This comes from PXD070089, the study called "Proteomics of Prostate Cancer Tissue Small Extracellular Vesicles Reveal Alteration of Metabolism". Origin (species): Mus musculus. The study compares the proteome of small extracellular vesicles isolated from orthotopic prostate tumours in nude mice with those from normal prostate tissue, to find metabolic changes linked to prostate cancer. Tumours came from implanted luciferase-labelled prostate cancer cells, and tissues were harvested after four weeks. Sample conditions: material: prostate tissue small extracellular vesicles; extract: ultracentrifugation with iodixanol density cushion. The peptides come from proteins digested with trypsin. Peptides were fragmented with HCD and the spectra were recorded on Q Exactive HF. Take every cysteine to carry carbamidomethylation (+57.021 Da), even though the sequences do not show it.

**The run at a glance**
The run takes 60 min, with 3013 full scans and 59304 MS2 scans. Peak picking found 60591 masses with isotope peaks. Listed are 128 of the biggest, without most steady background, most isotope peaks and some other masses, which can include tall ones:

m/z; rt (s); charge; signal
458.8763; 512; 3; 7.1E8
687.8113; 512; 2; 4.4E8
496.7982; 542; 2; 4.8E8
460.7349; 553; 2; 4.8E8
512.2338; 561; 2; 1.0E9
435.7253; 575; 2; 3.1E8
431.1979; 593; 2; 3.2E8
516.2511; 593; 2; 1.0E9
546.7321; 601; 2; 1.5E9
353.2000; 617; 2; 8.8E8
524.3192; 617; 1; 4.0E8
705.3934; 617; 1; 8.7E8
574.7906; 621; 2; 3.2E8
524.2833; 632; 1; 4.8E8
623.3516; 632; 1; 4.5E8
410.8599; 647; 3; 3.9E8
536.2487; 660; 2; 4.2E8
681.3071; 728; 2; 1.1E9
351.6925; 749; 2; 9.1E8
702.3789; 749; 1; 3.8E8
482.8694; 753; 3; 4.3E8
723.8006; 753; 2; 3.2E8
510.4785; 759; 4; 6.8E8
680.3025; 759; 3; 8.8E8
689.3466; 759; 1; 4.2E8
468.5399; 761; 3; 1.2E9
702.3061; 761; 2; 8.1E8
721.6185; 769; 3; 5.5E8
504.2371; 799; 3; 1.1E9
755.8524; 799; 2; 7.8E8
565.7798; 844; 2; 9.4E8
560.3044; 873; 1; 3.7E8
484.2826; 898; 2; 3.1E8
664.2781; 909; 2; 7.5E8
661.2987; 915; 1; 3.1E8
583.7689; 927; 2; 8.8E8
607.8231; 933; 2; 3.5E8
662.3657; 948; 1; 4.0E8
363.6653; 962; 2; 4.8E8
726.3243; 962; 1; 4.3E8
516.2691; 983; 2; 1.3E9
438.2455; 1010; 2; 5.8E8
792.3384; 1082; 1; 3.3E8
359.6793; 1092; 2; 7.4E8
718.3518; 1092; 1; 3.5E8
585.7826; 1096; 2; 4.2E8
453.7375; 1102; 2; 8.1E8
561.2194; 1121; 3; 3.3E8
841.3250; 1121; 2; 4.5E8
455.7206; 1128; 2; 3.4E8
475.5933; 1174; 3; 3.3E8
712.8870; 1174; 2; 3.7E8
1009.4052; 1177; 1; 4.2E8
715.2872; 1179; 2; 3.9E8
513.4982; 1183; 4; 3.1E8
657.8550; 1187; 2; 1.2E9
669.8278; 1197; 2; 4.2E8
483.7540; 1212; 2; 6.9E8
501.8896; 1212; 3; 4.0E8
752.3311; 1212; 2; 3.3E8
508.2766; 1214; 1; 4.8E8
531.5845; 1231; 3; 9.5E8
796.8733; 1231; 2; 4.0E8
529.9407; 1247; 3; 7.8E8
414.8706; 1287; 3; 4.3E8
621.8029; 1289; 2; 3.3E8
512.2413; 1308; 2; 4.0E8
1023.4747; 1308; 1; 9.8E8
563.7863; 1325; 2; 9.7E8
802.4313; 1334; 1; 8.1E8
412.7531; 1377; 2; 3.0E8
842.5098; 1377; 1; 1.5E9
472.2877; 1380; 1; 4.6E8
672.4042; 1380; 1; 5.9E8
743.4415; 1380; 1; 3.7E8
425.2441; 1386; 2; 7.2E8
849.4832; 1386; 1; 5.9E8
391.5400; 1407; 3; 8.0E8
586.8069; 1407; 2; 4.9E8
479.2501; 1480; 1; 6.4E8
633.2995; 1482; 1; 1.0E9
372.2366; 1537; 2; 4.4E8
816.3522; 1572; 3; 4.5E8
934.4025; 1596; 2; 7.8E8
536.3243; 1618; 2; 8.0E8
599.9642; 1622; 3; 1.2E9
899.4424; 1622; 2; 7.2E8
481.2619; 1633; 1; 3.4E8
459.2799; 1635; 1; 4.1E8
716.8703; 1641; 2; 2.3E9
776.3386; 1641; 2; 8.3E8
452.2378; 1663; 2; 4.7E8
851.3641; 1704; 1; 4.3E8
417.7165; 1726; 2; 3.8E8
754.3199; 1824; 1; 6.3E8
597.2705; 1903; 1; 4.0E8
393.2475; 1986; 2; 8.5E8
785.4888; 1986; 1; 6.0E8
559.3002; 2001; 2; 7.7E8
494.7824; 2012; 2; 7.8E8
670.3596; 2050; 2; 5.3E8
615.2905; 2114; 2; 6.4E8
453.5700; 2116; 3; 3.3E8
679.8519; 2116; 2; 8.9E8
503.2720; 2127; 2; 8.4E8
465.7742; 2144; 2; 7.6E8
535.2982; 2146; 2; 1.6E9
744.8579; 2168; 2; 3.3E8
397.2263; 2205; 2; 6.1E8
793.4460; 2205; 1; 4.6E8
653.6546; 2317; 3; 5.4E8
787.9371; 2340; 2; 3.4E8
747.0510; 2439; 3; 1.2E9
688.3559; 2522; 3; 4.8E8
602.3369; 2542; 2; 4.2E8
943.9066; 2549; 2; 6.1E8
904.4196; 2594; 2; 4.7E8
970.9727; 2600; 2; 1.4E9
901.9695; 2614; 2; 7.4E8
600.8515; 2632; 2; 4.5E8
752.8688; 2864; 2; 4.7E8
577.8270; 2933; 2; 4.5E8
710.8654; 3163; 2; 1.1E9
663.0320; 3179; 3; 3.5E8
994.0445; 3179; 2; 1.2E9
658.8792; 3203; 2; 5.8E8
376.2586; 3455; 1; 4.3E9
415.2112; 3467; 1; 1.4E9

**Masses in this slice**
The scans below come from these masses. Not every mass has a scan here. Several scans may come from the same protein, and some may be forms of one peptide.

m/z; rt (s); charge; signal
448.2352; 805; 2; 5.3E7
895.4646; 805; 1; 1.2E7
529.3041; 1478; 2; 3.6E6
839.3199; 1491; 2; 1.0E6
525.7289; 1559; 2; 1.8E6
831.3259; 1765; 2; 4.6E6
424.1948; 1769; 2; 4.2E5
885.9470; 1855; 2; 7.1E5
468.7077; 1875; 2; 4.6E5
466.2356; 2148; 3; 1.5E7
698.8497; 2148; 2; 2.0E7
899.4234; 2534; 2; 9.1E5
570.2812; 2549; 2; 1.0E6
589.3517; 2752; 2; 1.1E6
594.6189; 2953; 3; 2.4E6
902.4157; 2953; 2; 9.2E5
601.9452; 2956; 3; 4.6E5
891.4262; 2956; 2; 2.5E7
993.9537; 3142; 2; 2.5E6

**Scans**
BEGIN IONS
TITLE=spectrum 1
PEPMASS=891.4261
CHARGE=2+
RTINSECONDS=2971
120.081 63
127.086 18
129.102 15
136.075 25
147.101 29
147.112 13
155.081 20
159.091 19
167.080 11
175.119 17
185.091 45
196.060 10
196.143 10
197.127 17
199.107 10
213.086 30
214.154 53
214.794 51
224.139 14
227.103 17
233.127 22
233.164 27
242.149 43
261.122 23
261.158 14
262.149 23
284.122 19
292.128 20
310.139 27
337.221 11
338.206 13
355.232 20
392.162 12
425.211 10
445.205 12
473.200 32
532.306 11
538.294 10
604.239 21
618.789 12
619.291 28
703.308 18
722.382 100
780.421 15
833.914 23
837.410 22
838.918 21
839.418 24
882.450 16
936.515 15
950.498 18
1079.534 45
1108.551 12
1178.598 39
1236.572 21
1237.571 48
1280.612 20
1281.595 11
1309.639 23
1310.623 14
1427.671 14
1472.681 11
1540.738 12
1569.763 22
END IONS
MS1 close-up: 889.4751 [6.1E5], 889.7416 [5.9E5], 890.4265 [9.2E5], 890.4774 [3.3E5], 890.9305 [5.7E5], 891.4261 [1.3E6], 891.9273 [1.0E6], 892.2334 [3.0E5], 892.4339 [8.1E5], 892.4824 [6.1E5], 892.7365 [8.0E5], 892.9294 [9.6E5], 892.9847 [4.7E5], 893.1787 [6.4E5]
Proposed sequence: DPPYMVELDPVTSYR
Confidence: 0.99
Ions assigned: 175.119 is y1 | 425.211 is y3 | 722.382 is y6 | 837.410 is y7 | 950.498 is y8 | 1079.534 is y9 | 1178.598 is y10 | 1309.639 is y11 | 1472.681 is y12 | 1569.763 is y13 | 833.914 is y14^2 | 213.086 is b2 | 310.139 is b3 | 473.200 is b4 | 604.239 is b5 | 703.308 is b6 | 292.128 is b3-H2O | 185.091 is a2 | 445.205 is a4 | 392.162 is internal PYM | 136.075 is imm(Y)
Probable second peptide in the scan: QILFGDGDGVTFSNLAK (2+, m/z 891.46): 147.112 is y1 | 242.149 is b2 | 355.232 is b3 | 532.306 is y5 | 780.421 is y7 | 936.515 is y9 | 1280.612 is y13 | 1427.671 is y14

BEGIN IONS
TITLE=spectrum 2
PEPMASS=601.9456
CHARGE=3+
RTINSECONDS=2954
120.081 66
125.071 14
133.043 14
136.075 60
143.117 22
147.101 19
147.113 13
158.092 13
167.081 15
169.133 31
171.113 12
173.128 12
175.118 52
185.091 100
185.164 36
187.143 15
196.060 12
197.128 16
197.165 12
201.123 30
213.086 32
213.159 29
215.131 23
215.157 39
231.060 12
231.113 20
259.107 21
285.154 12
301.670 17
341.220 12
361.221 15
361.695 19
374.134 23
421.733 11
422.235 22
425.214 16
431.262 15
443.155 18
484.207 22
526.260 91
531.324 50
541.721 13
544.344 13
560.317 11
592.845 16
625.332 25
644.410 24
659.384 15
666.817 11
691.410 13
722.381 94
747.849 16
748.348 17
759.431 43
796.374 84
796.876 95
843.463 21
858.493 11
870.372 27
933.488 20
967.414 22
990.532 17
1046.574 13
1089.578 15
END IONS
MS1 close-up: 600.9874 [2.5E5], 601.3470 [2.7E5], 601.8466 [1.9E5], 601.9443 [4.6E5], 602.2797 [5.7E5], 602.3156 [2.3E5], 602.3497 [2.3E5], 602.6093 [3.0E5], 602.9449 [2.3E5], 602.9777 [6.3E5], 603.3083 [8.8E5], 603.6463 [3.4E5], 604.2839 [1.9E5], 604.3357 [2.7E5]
Relative to scan 1, this peptide measures about 21.98 Da heavier. The peaks in common include that scan's b2, y1, y3 and y6.
Proposed sequence: DPPYMVELDPVTSYR + a sodium ion in place of a proton (+21.982 Da) (site open)
Confidence: 0.90
Ions assigned: 175.118 is y1 | 425.214 is y3 | 526.260 is y4 | 625.332 is y5 | 722.381 is y6 | 361.695 is y6^2 | 747.849 is y12^2 | 796.374 is y13^2 | 213.086 is b2 | 967.414 is b8 | 158.092 is y1-NH3 | 185.091 is a2 | 136.075 is imm(Y) | 748.348 is y12^2 iso1 | 796.876 is y13^2 iso1

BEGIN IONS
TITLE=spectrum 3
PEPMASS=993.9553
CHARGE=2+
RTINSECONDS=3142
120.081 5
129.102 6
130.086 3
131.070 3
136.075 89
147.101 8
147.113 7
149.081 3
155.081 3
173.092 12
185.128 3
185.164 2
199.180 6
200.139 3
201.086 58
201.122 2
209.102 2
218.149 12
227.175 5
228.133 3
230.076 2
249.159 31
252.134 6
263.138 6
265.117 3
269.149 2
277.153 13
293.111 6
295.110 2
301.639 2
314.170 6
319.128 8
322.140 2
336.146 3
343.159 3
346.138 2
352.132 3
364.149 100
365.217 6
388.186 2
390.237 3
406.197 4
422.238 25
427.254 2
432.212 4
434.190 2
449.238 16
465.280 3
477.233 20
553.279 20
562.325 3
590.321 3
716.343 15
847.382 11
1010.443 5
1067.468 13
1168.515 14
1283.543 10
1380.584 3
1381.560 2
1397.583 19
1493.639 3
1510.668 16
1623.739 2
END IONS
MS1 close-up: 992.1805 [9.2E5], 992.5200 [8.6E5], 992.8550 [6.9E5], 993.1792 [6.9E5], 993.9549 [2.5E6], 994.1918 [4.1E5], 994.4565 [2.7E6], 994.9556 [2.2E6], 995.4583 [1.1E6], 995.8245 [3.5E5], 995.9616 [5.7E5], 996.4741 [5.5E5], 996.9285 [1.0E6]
Proposed sequence: AEYILNDTGYMYMGFAK
Confidence: 0.99
Ions assigned: 147.113 is y1 | 218.149 is y2 | 365.217 is y3 | 422.238 is y4 | 553.279 is y5 | 716.343 is y6 | 847.382 is y7 | 1010.443 is y8 | 1067.468 is y9 | 1168.515 is y10 | 1283.543 is y11 | 1397.583 is y12 | 1510.668 is y13 | 1623.739 is y14 | 201.086 is b2 | 364.149 is b3 | 477.233 is b4 | 590.321 is b5 | 129.102 is y1-H2O | 130.086 is y1-NH3 | 200.139 is y2-H2O | 201.122 is y2-NH3 | 1493.639 is y13-NH3 | 346.138 is b3-H2O | 173.092 is a2 | 449.238 is a4 | 562.325 is a5 | 199.180 is internal IL-CO | 227.175 is internal IL | 228.133 is internal LN | 230.076 is internal ND | 249.159 is internal YI-CO | 265.117 is internal EY-CO | 277.153 is internal YI | 293.111 is internal EY | 295.110 is internal YM | 322.140 is internal TGY | 343.159 is internal LND | 352.132 is internal GYM | 388.186 is internal EYI-H2O | 390.237 is internal YIL | 406.197 is internal EYI | 120.081 is imm(F) | 136.075 is imm(Y)

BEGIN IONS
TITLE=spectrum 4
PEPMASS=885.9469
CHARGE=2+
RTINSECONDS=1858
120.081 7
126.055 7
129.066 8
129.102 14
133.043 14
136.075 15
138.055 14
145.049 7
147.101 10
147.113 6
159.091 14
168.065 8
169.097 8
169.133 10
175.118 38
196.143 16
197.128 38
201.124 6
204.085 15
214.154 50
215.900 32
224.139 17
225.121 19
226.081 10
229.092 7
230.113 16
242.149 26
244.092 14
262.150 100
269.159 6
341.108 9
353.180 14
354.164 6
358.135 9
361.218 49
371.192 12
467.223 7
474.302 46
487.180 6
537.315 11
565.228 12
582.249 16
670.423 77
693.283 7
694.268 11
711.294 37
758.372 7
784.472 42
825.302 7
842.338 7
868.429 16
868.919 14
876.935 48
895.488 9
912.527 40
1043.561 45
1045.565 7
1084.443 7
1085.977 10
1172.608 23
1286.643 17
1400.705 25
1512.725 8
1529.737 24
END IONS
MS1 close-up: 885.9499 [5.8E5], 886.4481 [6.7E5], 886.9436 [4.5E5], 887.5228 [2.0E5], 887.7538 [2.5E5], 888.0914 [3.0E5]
Proposed sequence: QLENNEMQNPVLVSR
Confidence: 0.99
Ions assigned: 175.118 is y1 | 262.150 is y2 | 361.218 is y3 | 474.302 is y4 | 670.423 is y6 | 784.472 is y7 | 912.527 is y8 | 1043.561 is y9 | 1172.608 is y10 | 1286.643 is y11 | 1400.705 is y12 | 1529.737 is y13 | 242.149 is b2 | 371.192 is b3 | 895.488 is y8-NH3 | 224.139 is b2-H2O | 225.121 is b2-NH3 | 353.180 is b3-H2O | 354.164 is b3-NH3 | 467.223 is b4-H2O | 582.249 is b5-NH3 | 711.294 is b6-NH3 | 842.338 is b7-NH3 | 1084.443 is b9-NH3 | 214.154 is a2 | 876.935 is p-H2O^2 | 169.133 is internal PV-CO | 197.128 is internal PV | 226.081 is internal EN-H2O | 229.092 is internal NN | 244.092 is internal EN | 358.135 is internal ENN | 487.180 is internal ENNE

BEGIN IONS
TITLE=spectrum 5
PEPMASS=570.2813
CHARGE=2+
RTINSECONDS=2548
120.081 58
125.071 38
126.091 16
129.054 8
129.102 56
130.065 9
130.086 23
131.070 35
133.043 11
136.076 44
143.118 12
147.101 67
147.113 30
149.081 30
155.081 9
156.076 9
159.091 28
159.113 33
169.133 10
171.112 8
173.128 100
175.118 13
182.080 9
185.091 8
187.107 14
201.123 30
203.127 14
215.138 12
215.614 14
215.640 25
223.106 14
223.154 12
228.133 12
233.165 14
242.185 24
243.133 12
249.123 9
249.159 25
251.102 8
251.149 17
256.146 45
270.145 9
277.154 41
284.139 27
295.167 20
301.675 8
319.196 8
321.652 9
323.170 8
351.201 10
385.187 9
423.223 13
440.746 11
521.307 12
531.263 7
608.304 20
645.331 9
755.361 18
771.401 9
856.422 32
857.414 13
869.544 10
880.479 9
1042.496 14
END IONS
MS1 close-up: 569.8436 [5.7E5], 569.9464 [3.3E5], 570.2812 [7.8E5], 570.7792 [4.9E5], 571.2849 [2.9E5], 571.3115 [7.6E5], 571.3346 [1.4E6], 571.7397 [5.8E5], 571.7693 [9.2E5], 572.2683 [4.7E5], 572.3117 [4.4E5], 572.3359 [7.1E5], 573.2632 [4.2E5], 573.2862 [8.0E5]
Proposed sequence: PWTFGQFEK
Confidence: 0.99
Ions assigned: 147.113 is y1 | 423.223 is y3 | 608.304 is y5 | 856.422 is y7 | 1042.496 is y8 | 284.139 is b2 | 385.187 is b3 | 129.102 is y1-H2O | 130.086 is y1-NH3 | 256.146 is a2 | 120.081 is imm(F) | 159.091 is imm(W)

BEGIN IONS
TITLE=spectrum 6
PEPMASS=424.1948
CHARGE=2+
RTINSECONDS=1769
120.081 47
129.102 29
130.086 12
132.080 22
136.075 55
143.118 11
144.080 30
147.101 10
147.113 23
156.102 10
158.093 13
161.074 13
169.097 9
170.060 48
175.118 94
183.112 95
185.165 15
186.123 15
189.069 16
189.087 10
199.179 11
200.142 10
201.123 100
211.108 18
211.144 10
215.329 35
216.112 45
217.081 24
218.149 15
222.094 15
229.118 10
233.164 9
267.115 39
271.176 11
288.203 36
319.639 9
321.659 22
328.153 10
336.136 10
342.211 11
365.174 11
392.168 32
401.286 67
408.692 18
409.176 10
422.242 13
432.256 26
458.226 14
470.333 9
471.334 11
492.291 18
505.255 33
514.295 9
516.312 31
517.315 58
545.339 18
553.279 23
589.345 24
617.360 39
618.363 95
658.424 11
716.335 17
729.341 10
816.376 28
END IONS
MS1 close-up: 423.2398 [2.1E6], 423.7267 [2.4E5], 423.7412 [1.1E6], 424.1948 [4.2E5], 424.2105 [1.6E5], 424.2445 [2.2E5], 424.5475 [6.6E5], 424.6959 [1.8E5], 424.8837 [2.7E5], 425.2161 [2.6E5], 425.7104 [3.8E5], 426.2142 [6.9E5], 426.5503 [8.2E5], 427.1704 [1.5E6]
Relative to scan 3, the neutral mass is about 1139.52 Da lighter. The peaks in common include that scan's y1, y2, y4, y5 and y6.
Proposed sequence: MYMGFAK
Confidence: 0.99
Ions assigned: 147.113 is y1 | 218.149 is y2 | 422.242 is y4 | 553.279 is y5 | 716.335 is y6 | 129.102 is y1-H2O | 130.086 is y1-NH3 | 201.123 is y2-NH3 | 267.115 is a2 | 336.136 is internal MGF | 120.081 is imm(F) | 136.075 is imm(Y)

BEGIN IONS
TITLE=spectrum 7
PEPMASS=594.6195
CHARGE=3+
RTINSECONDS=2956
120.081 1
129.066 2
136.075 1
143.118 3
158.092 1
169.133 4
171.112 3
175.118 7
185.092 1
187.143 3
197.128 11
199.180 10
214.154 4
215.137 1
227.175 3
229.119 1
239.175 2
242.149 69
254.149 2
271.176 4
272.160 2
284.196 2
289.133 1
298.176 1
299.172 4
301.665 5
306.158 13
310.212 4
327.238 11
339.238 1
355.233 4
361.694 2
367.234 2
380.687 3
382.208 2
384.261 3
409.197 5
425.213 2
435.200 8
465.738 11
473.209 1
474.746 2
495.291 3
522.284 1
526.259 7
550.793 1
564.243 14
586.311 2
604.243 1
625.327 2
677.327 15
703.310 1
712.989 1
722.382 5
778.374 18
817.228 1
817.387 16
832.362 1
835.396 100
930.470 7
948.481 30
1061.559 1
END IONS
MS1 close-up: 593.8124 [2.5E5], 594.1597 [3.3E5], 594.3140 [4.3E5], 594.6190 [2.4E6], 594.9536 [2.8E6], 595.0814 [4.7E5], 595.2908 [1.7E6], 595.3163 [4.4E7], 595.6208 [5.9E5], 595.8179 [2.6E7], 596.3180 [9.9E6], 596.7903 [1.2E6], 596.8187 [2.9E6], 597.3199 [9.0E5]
Same neutral mass as scan 1, at another charge and at about the same time. Recurring here: that scan's b5, b6, y1, y3 and y6.
Proposed sequence: DPPYMVELDPVTSYR
Confidence: 0.90
Ions assigned: 175.118 is y1 | 425.213 is y3 | 526.259 is y4 | 625.327 is y5 | 722.382 is y6 | 361.694 is y6^2 | 604.243 is b5 | 703.310 is b6 | 832.362 is b7 | 158.092 is y1-NH3 | 185.092 is a2 | 136.075 is imm(Y)

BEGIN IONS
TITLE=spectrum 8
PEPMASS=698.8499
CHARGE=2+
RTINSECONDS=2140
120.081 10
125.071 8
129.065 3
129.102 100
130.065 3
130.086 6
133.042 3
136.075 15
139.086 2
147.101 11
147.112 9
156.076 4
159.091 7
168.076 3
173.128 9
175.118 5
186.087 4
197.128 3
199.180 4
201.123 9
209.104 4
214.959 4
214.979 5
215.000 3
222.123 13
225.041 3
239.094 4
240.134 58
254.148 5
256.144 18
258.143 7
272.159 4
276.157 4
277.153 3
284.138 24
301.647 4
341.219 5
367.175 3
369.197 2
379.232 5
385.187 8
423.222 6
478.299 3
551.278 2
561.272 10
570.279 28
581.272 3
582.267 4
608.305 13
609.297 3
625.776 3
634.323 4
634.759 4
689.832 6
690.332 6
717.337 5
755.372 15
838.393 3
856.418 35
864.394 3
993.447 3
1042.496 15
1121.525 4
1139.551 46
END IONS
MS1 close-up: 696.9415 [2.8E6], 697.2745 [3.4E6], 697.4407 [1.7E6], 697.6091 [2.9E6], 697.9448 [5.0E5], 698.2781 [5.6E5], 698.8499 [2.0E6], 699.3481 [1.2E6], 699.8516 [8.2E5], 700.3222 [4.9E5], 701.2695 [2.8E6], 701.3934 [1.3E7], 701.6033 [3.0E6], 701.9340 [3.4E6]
Compared with scan 5, this peptide measures about 257.14 Da heavier. Recurring here: scan 5's y1, y3, y5, y7 and y8.
Proposed sequence: EKPWTFGQFEK
Confidence: 0.99
Ions assigned: 147.112 is y1 | 276.157 is y2 | 423.222 is y3 | 551.278 is y4 | 608.305 is y5 | 755.372 is y6 | 856.418 is y7 | 1042.496 is y8 | 1139.551 is y9 | 570.279 is y9^2 | 634.323 is y10^2 | 258.143 is b2 | 1121.525 is b9 | 561.272 is b9^2 | 129.102 is y1-H2O | 130.086 is y1-NH3 | 240.134 is b2-H2O | 689.832 is p-H2O^2 | 690.332 is p-NH3^2 | 186.087 is internal GQ | 256.144 is internal PW-CO | 284.138 is internal PW | 367.175 is internal PWT-H2O | 385.187 is internal PWT | 717.337 is internal PWTFGQ | 120.081 is imm(F) | 159.091 is imm(W)

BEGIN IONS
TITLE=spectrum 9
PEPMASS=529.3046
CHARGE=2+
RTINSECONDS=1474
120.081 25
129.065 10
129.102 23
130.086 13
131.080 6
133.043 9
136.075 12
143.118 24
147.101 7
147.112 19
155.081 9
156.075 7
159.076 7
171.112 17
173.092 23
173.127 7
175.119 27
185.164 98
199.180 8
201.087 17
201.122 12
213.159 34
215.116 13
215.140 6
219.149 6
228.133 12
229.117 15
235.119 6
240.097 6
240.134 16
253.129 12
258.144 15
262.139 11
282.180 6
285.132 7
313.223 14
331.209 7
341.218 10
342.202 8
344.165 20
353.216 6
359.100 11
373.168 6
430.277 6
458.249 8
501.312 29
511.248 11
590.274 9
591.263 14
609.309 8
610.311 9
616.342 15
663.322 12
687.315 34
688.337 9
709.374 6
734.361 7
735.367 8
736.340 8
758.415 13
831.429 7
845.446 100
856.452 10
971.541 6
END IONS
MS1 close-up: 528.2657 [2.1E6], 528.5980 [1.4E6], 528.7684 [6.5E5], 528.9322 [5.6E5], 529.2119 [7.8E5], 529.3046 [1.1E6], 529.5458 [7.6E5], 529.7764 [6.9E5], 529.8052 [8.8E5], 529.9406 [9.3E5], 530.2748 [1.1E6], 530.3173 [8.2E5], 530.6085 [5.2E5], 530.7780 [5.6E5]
Proposed sequence: VISAADAVVGR
Confidence: 0.99
Ions assigned: 175.119 is y1 | 331.209 is y3 | 430.277 is y4 | 501.312 is y5 | 616.342 is y6 | 758.415 is y8 | 845.446 is y9 | 213.159 is b2 | 215.116 is y2-NH3 | 282.180 is b3-H2O | 353.216 is b4-H2O | 185.164 is a2

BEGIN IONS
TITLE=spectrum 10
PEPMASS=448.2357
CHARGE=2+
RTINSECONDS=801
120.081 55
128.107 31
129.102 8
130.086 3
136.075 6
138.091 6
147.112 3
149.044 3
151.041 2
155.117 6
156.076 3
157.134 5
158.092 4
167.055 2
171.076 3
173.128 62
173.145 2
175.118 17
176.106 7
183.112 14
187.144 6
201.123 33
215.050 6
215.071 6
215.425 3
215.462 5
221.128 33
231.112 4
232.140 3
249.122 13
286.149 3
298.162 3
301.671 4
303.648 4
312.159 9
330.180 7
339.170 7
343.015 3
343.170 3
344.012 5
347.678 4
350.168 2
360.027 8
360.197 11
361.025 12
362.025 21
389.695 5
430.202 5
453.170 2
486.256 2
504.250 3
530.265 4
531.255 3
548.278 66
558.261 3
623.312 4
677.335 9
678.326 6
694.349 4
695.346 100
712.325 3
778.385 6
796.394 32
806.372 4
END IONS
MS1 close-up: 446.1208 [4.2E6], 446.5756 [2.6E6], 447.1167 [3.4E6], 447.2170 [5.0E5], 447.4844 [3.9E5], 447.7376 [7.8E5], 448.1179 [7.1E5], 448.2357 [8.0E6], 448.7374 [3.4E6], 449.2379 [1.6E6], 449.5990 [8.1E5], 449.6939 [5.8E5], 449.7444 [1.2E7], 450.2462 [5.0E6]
Proposed sequence: VTFTSGQR
Confidence: 0.98
Ions assigned: 175.118 is y1 | 360.197 is y3 | 548.278 is y5 | 695.346 is y6 | 796.394 is y7 | 201.123 is b2 | 158.092 is y1-NH3 | 286.149 is y2-NH3 | 343.170 is y3-NH3 | 430.202 is y4-NH3 | 530.265 is y5-H2O | 531.255 is y5-NH3 | 677.335 is y6-H2O | 339.170 is y6-H2O^2 | 778.385 is y7-H2O | 389.695 is y7-H2O^2 | 183.112 is b2-H2O | 330.180 is b3-H2O | 173.128 is a2 | 221.128 is internal TF-CO | 231.112 is internal TF-H2O | 249.122 is internal TF | 350.168 is internal TFT | 120.081 is imm(F)

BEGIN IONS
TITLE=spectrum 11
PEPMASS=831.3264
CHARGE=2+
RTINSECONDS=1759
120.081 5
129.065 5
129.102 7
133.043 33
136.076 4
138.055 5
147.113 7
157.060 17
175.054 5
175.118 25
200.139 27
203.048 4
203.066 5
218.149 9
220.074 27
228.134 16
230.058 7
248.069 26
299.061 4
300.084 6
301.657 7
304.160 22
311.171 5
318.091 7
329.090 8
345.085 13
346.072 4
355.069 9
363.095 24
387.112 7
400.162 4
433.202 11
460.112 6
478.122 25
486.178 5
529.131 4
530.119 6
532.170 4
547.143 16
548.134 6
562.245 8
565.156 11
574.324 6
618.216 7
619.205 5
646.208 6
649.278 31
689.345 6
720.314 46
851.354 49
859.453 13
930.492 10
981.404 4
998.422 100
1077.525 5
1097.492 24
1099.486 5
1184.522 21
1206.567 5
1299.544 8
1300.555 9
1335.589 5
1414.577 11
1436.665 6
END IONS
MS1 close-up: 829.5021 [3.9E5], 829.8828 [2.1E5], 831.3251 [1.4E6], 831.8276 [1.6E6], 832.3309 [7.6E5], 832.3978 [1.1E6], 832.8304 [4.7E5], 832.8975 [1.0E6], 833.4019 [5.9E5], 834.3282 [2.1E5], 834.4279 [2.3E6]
Proposed sequence: CSDDSVFMASEEER
Confidence: 0.99
Ions assigned: 175.118 is y1 | 304.160 is y2 | 433.202 is y3 | 562.245 is y4 | 649.278 is y5 | 720.314 is y6 | 851.354 is y7 | 998.422 is y8 | 1097.492 is y9 | 1184.522 is y10 | 1299.544 is y11 | 1414.577 is y12 | 248.069 is b2 | 363.095 is b3 | 478.122 is b4 | 565.156 is b5 | 981.404 is y8-NH3 | 230.058 is b2-H2O | 345.085 is b3-H2O | 460.112 is b4-H2O | 547.143 is b5-H2O | 646.208 is b6-H2O | 133.043 is a1 | 220.074 is a2 | 203.066 is internal SD | 300.084 is internal SDD-H2O | 318.091 is internal SDD | 120.081 is imm(F) | 1300.555 is y11 iso1

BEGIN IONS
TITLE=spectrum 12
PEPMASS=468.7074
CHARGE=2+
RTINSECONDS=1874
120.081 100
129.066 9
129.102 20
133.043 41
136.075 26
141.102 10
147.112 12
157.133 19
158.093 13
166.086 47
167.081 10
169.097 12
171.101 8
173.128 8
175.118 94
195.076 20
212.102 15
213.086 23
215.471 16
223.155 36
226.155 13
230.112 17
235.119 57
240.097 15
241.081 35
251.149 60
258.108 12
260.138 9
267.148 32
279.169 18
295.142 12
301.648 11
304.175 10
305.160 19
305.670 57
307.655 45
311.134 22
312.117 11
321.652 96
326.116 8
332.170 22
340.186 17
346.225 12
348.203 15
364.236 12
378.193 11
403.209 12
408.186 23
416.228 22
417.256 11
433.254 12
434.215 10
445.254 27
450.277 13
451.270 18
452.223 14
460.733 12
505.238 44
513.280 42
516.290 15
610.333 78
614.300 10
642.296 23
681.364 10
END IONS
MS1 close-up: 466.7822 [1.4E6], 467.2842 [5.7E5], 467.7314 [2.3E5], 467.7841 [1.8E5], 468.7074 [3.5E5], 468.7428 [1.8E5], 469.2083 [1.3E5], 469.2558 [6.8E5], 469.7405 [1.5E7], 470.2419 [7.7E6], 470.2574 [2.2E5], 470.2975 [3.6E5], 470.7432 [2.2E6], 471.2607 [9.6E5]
Proposed sequence: HILSCCF
Confidence: 0.55
Ions assigned: 166.086 is y1 | 326.116 is y2 | 251.149 is b2 | 364.236 is b3 | 451.270 is b4 | 346.225 is b3-H2O | 433.254 is b4-H2O | 223.155 is a2 | 120.081 is imm(F) | 133.043 is imm(C(cam))

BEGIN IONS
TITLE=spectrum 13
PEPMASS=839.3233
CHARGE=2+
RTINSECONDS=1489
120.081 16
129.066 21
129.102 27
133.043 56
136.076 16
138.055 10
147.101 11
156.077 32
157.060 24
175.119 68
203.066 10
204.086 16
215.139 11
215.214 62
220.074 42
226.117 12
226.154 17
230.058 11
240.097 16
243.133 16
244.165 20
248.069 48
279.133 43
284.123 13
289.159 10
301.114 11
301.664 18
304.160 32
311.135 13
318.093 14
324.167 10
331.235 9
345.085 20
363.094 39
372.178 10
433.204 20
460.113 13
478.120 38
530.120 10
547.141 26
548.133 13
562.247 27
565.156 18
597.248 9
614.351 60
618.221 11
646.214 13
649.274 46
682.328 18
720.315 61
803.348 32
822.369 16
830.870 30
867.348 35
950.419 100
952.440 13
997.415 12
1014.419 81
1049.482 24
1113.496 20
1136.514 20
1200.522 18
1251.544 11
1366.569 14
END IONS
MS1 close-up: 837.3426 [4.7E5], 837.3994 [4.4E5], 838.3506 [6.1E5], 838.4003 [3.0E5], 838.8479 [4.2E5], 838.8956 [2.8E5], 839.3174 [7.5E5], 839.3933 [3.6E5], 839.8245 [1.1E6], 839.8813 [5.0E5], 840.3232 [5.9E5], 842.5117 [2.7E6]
Against scan 11, the neutral mass is about 15.99 Da heavier. Recurring here: scan 11's b4, b5, y1, y2, y3, y4, y5 and y6. Moved by the same mass: scan 11's y7 to 867.348, y8 to 1014.419, y9 to 1113.496, y10 to 1200.522.
Proposed sequence: CSDDSVFM[Oxidation]ASEEER
Confidence: 0.99
Ions assigned: 175.119 is y1 | 304.160 is y2 | 433.204 is y3 | 562.247 is y4 | 649.274 is y5 | 720.315 is y6 | 867.348 is y7 | 1014.419 is y8 | 1113.496 is y9 | 1200.522 is y10 | 248.069 is b2 | 363.094 is b3 | 478.120 is b4 | 565.156 is b5 | 803.348 is y7-CH4SO | 950.419 is y8-CH4SO | 1049.482 is y9-CH4SO | 1136.514 is y10-CH4SO | 1251.544 is y11-CH4SO | 1366.569 is y12-CH4SO | 230.058 is b2-H2O | 345.085 is b3-H2O | 460.113 is b4-H2O | 547.141 is b5-H2O | 646.214 is b6-H2O | 133.043 is a1 | 220.074 is a2 | 203.066 is internal SD | 318.093 is internal SDD | 120.081 is imm(F)

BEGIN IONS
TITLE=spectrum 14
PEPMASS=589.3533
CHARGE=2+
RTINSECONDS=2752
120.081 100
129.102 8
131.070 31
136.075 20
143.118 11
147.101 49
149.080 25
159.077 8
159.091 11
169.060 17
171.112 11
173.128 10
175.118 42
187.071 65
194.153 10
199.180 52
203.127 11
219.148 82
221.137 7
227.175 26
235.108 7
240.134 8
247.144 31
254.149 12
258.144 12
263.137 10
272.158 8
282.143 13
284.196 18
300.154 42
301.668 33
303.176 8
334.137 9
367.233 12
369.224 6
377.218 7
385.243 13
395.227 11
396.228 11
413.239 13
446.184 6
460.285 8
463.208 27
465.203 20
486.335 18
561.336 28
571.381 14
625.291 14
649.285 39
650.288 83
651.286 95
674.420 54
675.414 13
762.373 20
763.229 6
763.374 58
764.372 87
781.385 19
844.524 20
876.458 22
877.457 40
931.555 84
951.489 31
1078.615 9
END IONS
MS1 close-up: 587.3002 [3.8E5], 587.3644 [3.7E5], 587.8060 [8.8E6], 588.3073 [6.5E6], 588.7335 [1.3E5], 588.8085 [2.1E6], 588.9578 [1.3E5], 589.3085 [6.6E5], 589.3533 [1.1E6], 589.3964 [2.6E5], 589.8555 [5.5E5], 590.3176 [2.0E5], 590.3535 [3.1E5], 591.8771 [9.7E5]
Proposed sequence: VFSGILTTALR
Confidence: 0.99
Ions assigned: 175.118 is y1 | 460.285 is y4 | 561.336 is y5 | 674.420 is y6 | 844.524 is y8 | 931.555 is y9 | 1078.615 is y10 | 247.144 is b2 | 219.148 is a2 | 240.134 is internal SGI-H2O | 258.144 is internal SGI | 284.196 is internal GIL | 385.243 is internal GILT | 120.081 is imm(F)

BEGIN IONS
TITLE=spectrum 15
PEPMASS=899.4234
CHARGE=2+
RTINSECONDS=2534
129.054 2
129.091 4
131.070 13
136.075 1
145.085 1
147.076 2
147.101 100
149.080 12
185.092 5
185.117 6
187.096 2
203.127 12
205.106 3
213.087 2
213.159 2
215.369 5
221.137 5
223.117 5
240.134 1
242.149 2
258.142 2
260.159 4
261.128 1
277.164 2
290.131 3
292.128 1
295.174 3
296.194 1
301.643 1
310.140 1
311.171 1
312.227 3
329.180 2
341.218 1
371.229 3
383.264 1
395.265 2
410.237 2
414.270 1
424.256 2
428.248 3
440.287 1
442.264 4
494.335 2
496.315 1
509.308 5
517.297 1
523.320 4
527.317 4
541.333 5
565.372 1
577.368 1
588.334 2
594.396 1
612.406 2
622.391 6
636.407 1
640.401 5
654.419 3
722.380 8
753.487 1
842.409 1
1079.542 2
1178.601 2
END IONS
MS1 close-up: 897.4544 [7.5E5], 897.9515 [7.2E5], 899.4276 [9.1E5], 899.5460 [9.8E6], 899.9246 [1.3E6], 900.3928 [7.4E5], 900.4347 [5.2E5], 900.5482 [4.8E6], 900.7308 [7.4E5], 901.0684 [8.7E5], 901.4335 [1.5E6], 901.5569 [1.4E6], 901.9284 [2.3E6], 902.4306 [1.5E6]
Against scan 1, this peptide measures about 15.99 Da heavier. The peaks in common include scan 1's b2, b3, y6, y9 and y10.
Proposed sequence: DPPYM[Oxidation]VELDPVTSYR
Confidence: 0.90
Ions assigned: 722.380 is y6 | 1079.542 is y9 | 1178.601 is y10 | 213.087 is b2 | 310.140 is b3 | 292.128 is b3-H2O | 185.092 is a2 | 136.075 is imm(Y)

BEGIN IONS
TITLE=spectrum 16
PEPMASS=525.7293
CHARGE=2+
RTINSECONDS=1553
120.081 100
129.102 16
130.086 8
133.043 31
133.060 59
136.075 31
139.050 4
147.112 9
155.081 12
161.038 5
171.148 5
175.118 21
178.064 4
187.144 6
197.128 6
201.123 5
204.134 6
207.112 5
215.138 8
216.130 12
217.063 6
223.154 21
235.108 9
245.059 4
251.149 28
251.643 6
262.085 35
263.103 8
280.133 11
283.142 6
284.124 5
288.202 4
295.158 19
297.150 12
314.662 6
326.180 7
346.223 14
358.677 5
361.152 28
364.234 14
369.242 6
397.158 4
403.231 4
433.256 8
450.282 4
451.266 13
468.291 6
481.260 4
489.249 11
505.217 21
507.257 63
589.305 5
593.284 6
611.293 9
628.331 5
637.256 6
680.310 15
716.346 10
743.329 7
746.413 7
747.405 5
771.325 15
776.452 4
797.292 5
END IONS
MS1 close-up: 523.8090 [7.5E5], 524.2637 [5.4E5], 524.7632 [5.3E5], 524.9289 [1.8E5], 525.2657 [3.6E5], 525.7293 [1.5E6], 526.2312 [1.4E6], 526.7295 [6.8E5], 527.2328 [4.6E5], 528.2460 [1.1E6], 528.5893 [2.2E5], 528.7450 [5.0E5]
Proposed sequence: HILSCCFN
Confidence: 0.99
Ions assigned: 133.060 is y1 | 251.149 is b2 | 364.234 is b3 | 451.266 is b4 | 611.293 is b5 | 771.325 is b6 | 263.103 is y2-NH3 | 346.223 is b3-H2O | 433.256 is b4-H2O | 593.284 is b5-H2O | 223.154 is a2 | 743.329 is a6 | 361.152 is internal LSC | 120.081 is imm(F) | 133.043 is imm(C(cam))

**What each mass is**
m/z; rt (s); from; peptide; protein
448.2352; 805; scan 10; VTFTSGQR; Tgm4
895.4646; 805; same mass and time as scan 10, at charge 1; VTFTSGQR; Tgm4
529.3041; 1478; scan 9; VISAADAVVGR; Tgm4
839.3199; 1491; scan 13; CSDDSVFM[Oxidation]ASEEER; Tgm4
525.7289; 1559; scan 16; HILSCCFN; Tgm4
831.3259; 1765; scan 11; CSDDSVFMASEEER; Tgm4
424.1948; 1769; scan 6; MYMGFAK; Tgm4
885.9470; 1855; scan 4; QLENNEMQNPVLVSR; Tgm4
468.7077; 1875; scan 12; HILSCCF (uncertain); Tgm4, if the peptide is right
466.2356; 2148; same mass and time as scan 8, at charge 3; EKPWTFGQFEK; Tgm4
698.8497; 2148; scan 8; EKPWTFGQFEK; Tgm4
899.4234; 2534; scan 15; DPPYM[Oxidation]VELDPVTSYR; Tgm4
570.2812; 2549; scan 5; PWTFGQFEK; Tgm4
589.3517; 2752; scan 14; VFSGILTTALR; Tgm4
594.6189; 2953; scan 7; DPPYMVELDPVTSYR; Tgm4
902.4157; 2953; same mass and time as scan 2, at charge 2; DPPYMVELDPVTSYR with a sodium ion in place of a proton (+21.982 Da); the site is not settled; Tgm4
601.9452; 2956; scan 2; DPPYMVELDPVTSYR with a sodium ion in place of a proton (+21.982 Da) (unlocalised); Tgm4
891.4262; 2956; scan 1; DPPYMVELDPVTSYR; Tgm4
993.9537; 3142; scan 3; AEYILNDTGYMYMGFAK; Tgm4

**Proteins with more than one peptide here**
- Scans 1, 2, 3, 4, 5, 6, 7, 8, 9, 10, 11, 13, 14, 15 and 16: 11 peptides of Protein-glutamine gamma-glutamyltransferase 4 (Tgm4, Q8BZH1). These scans cover residues 59-81, 101-111, 132-162, 166-184, 188-202 and 257-267 of its 670 residues. Scan 12 may belong here too.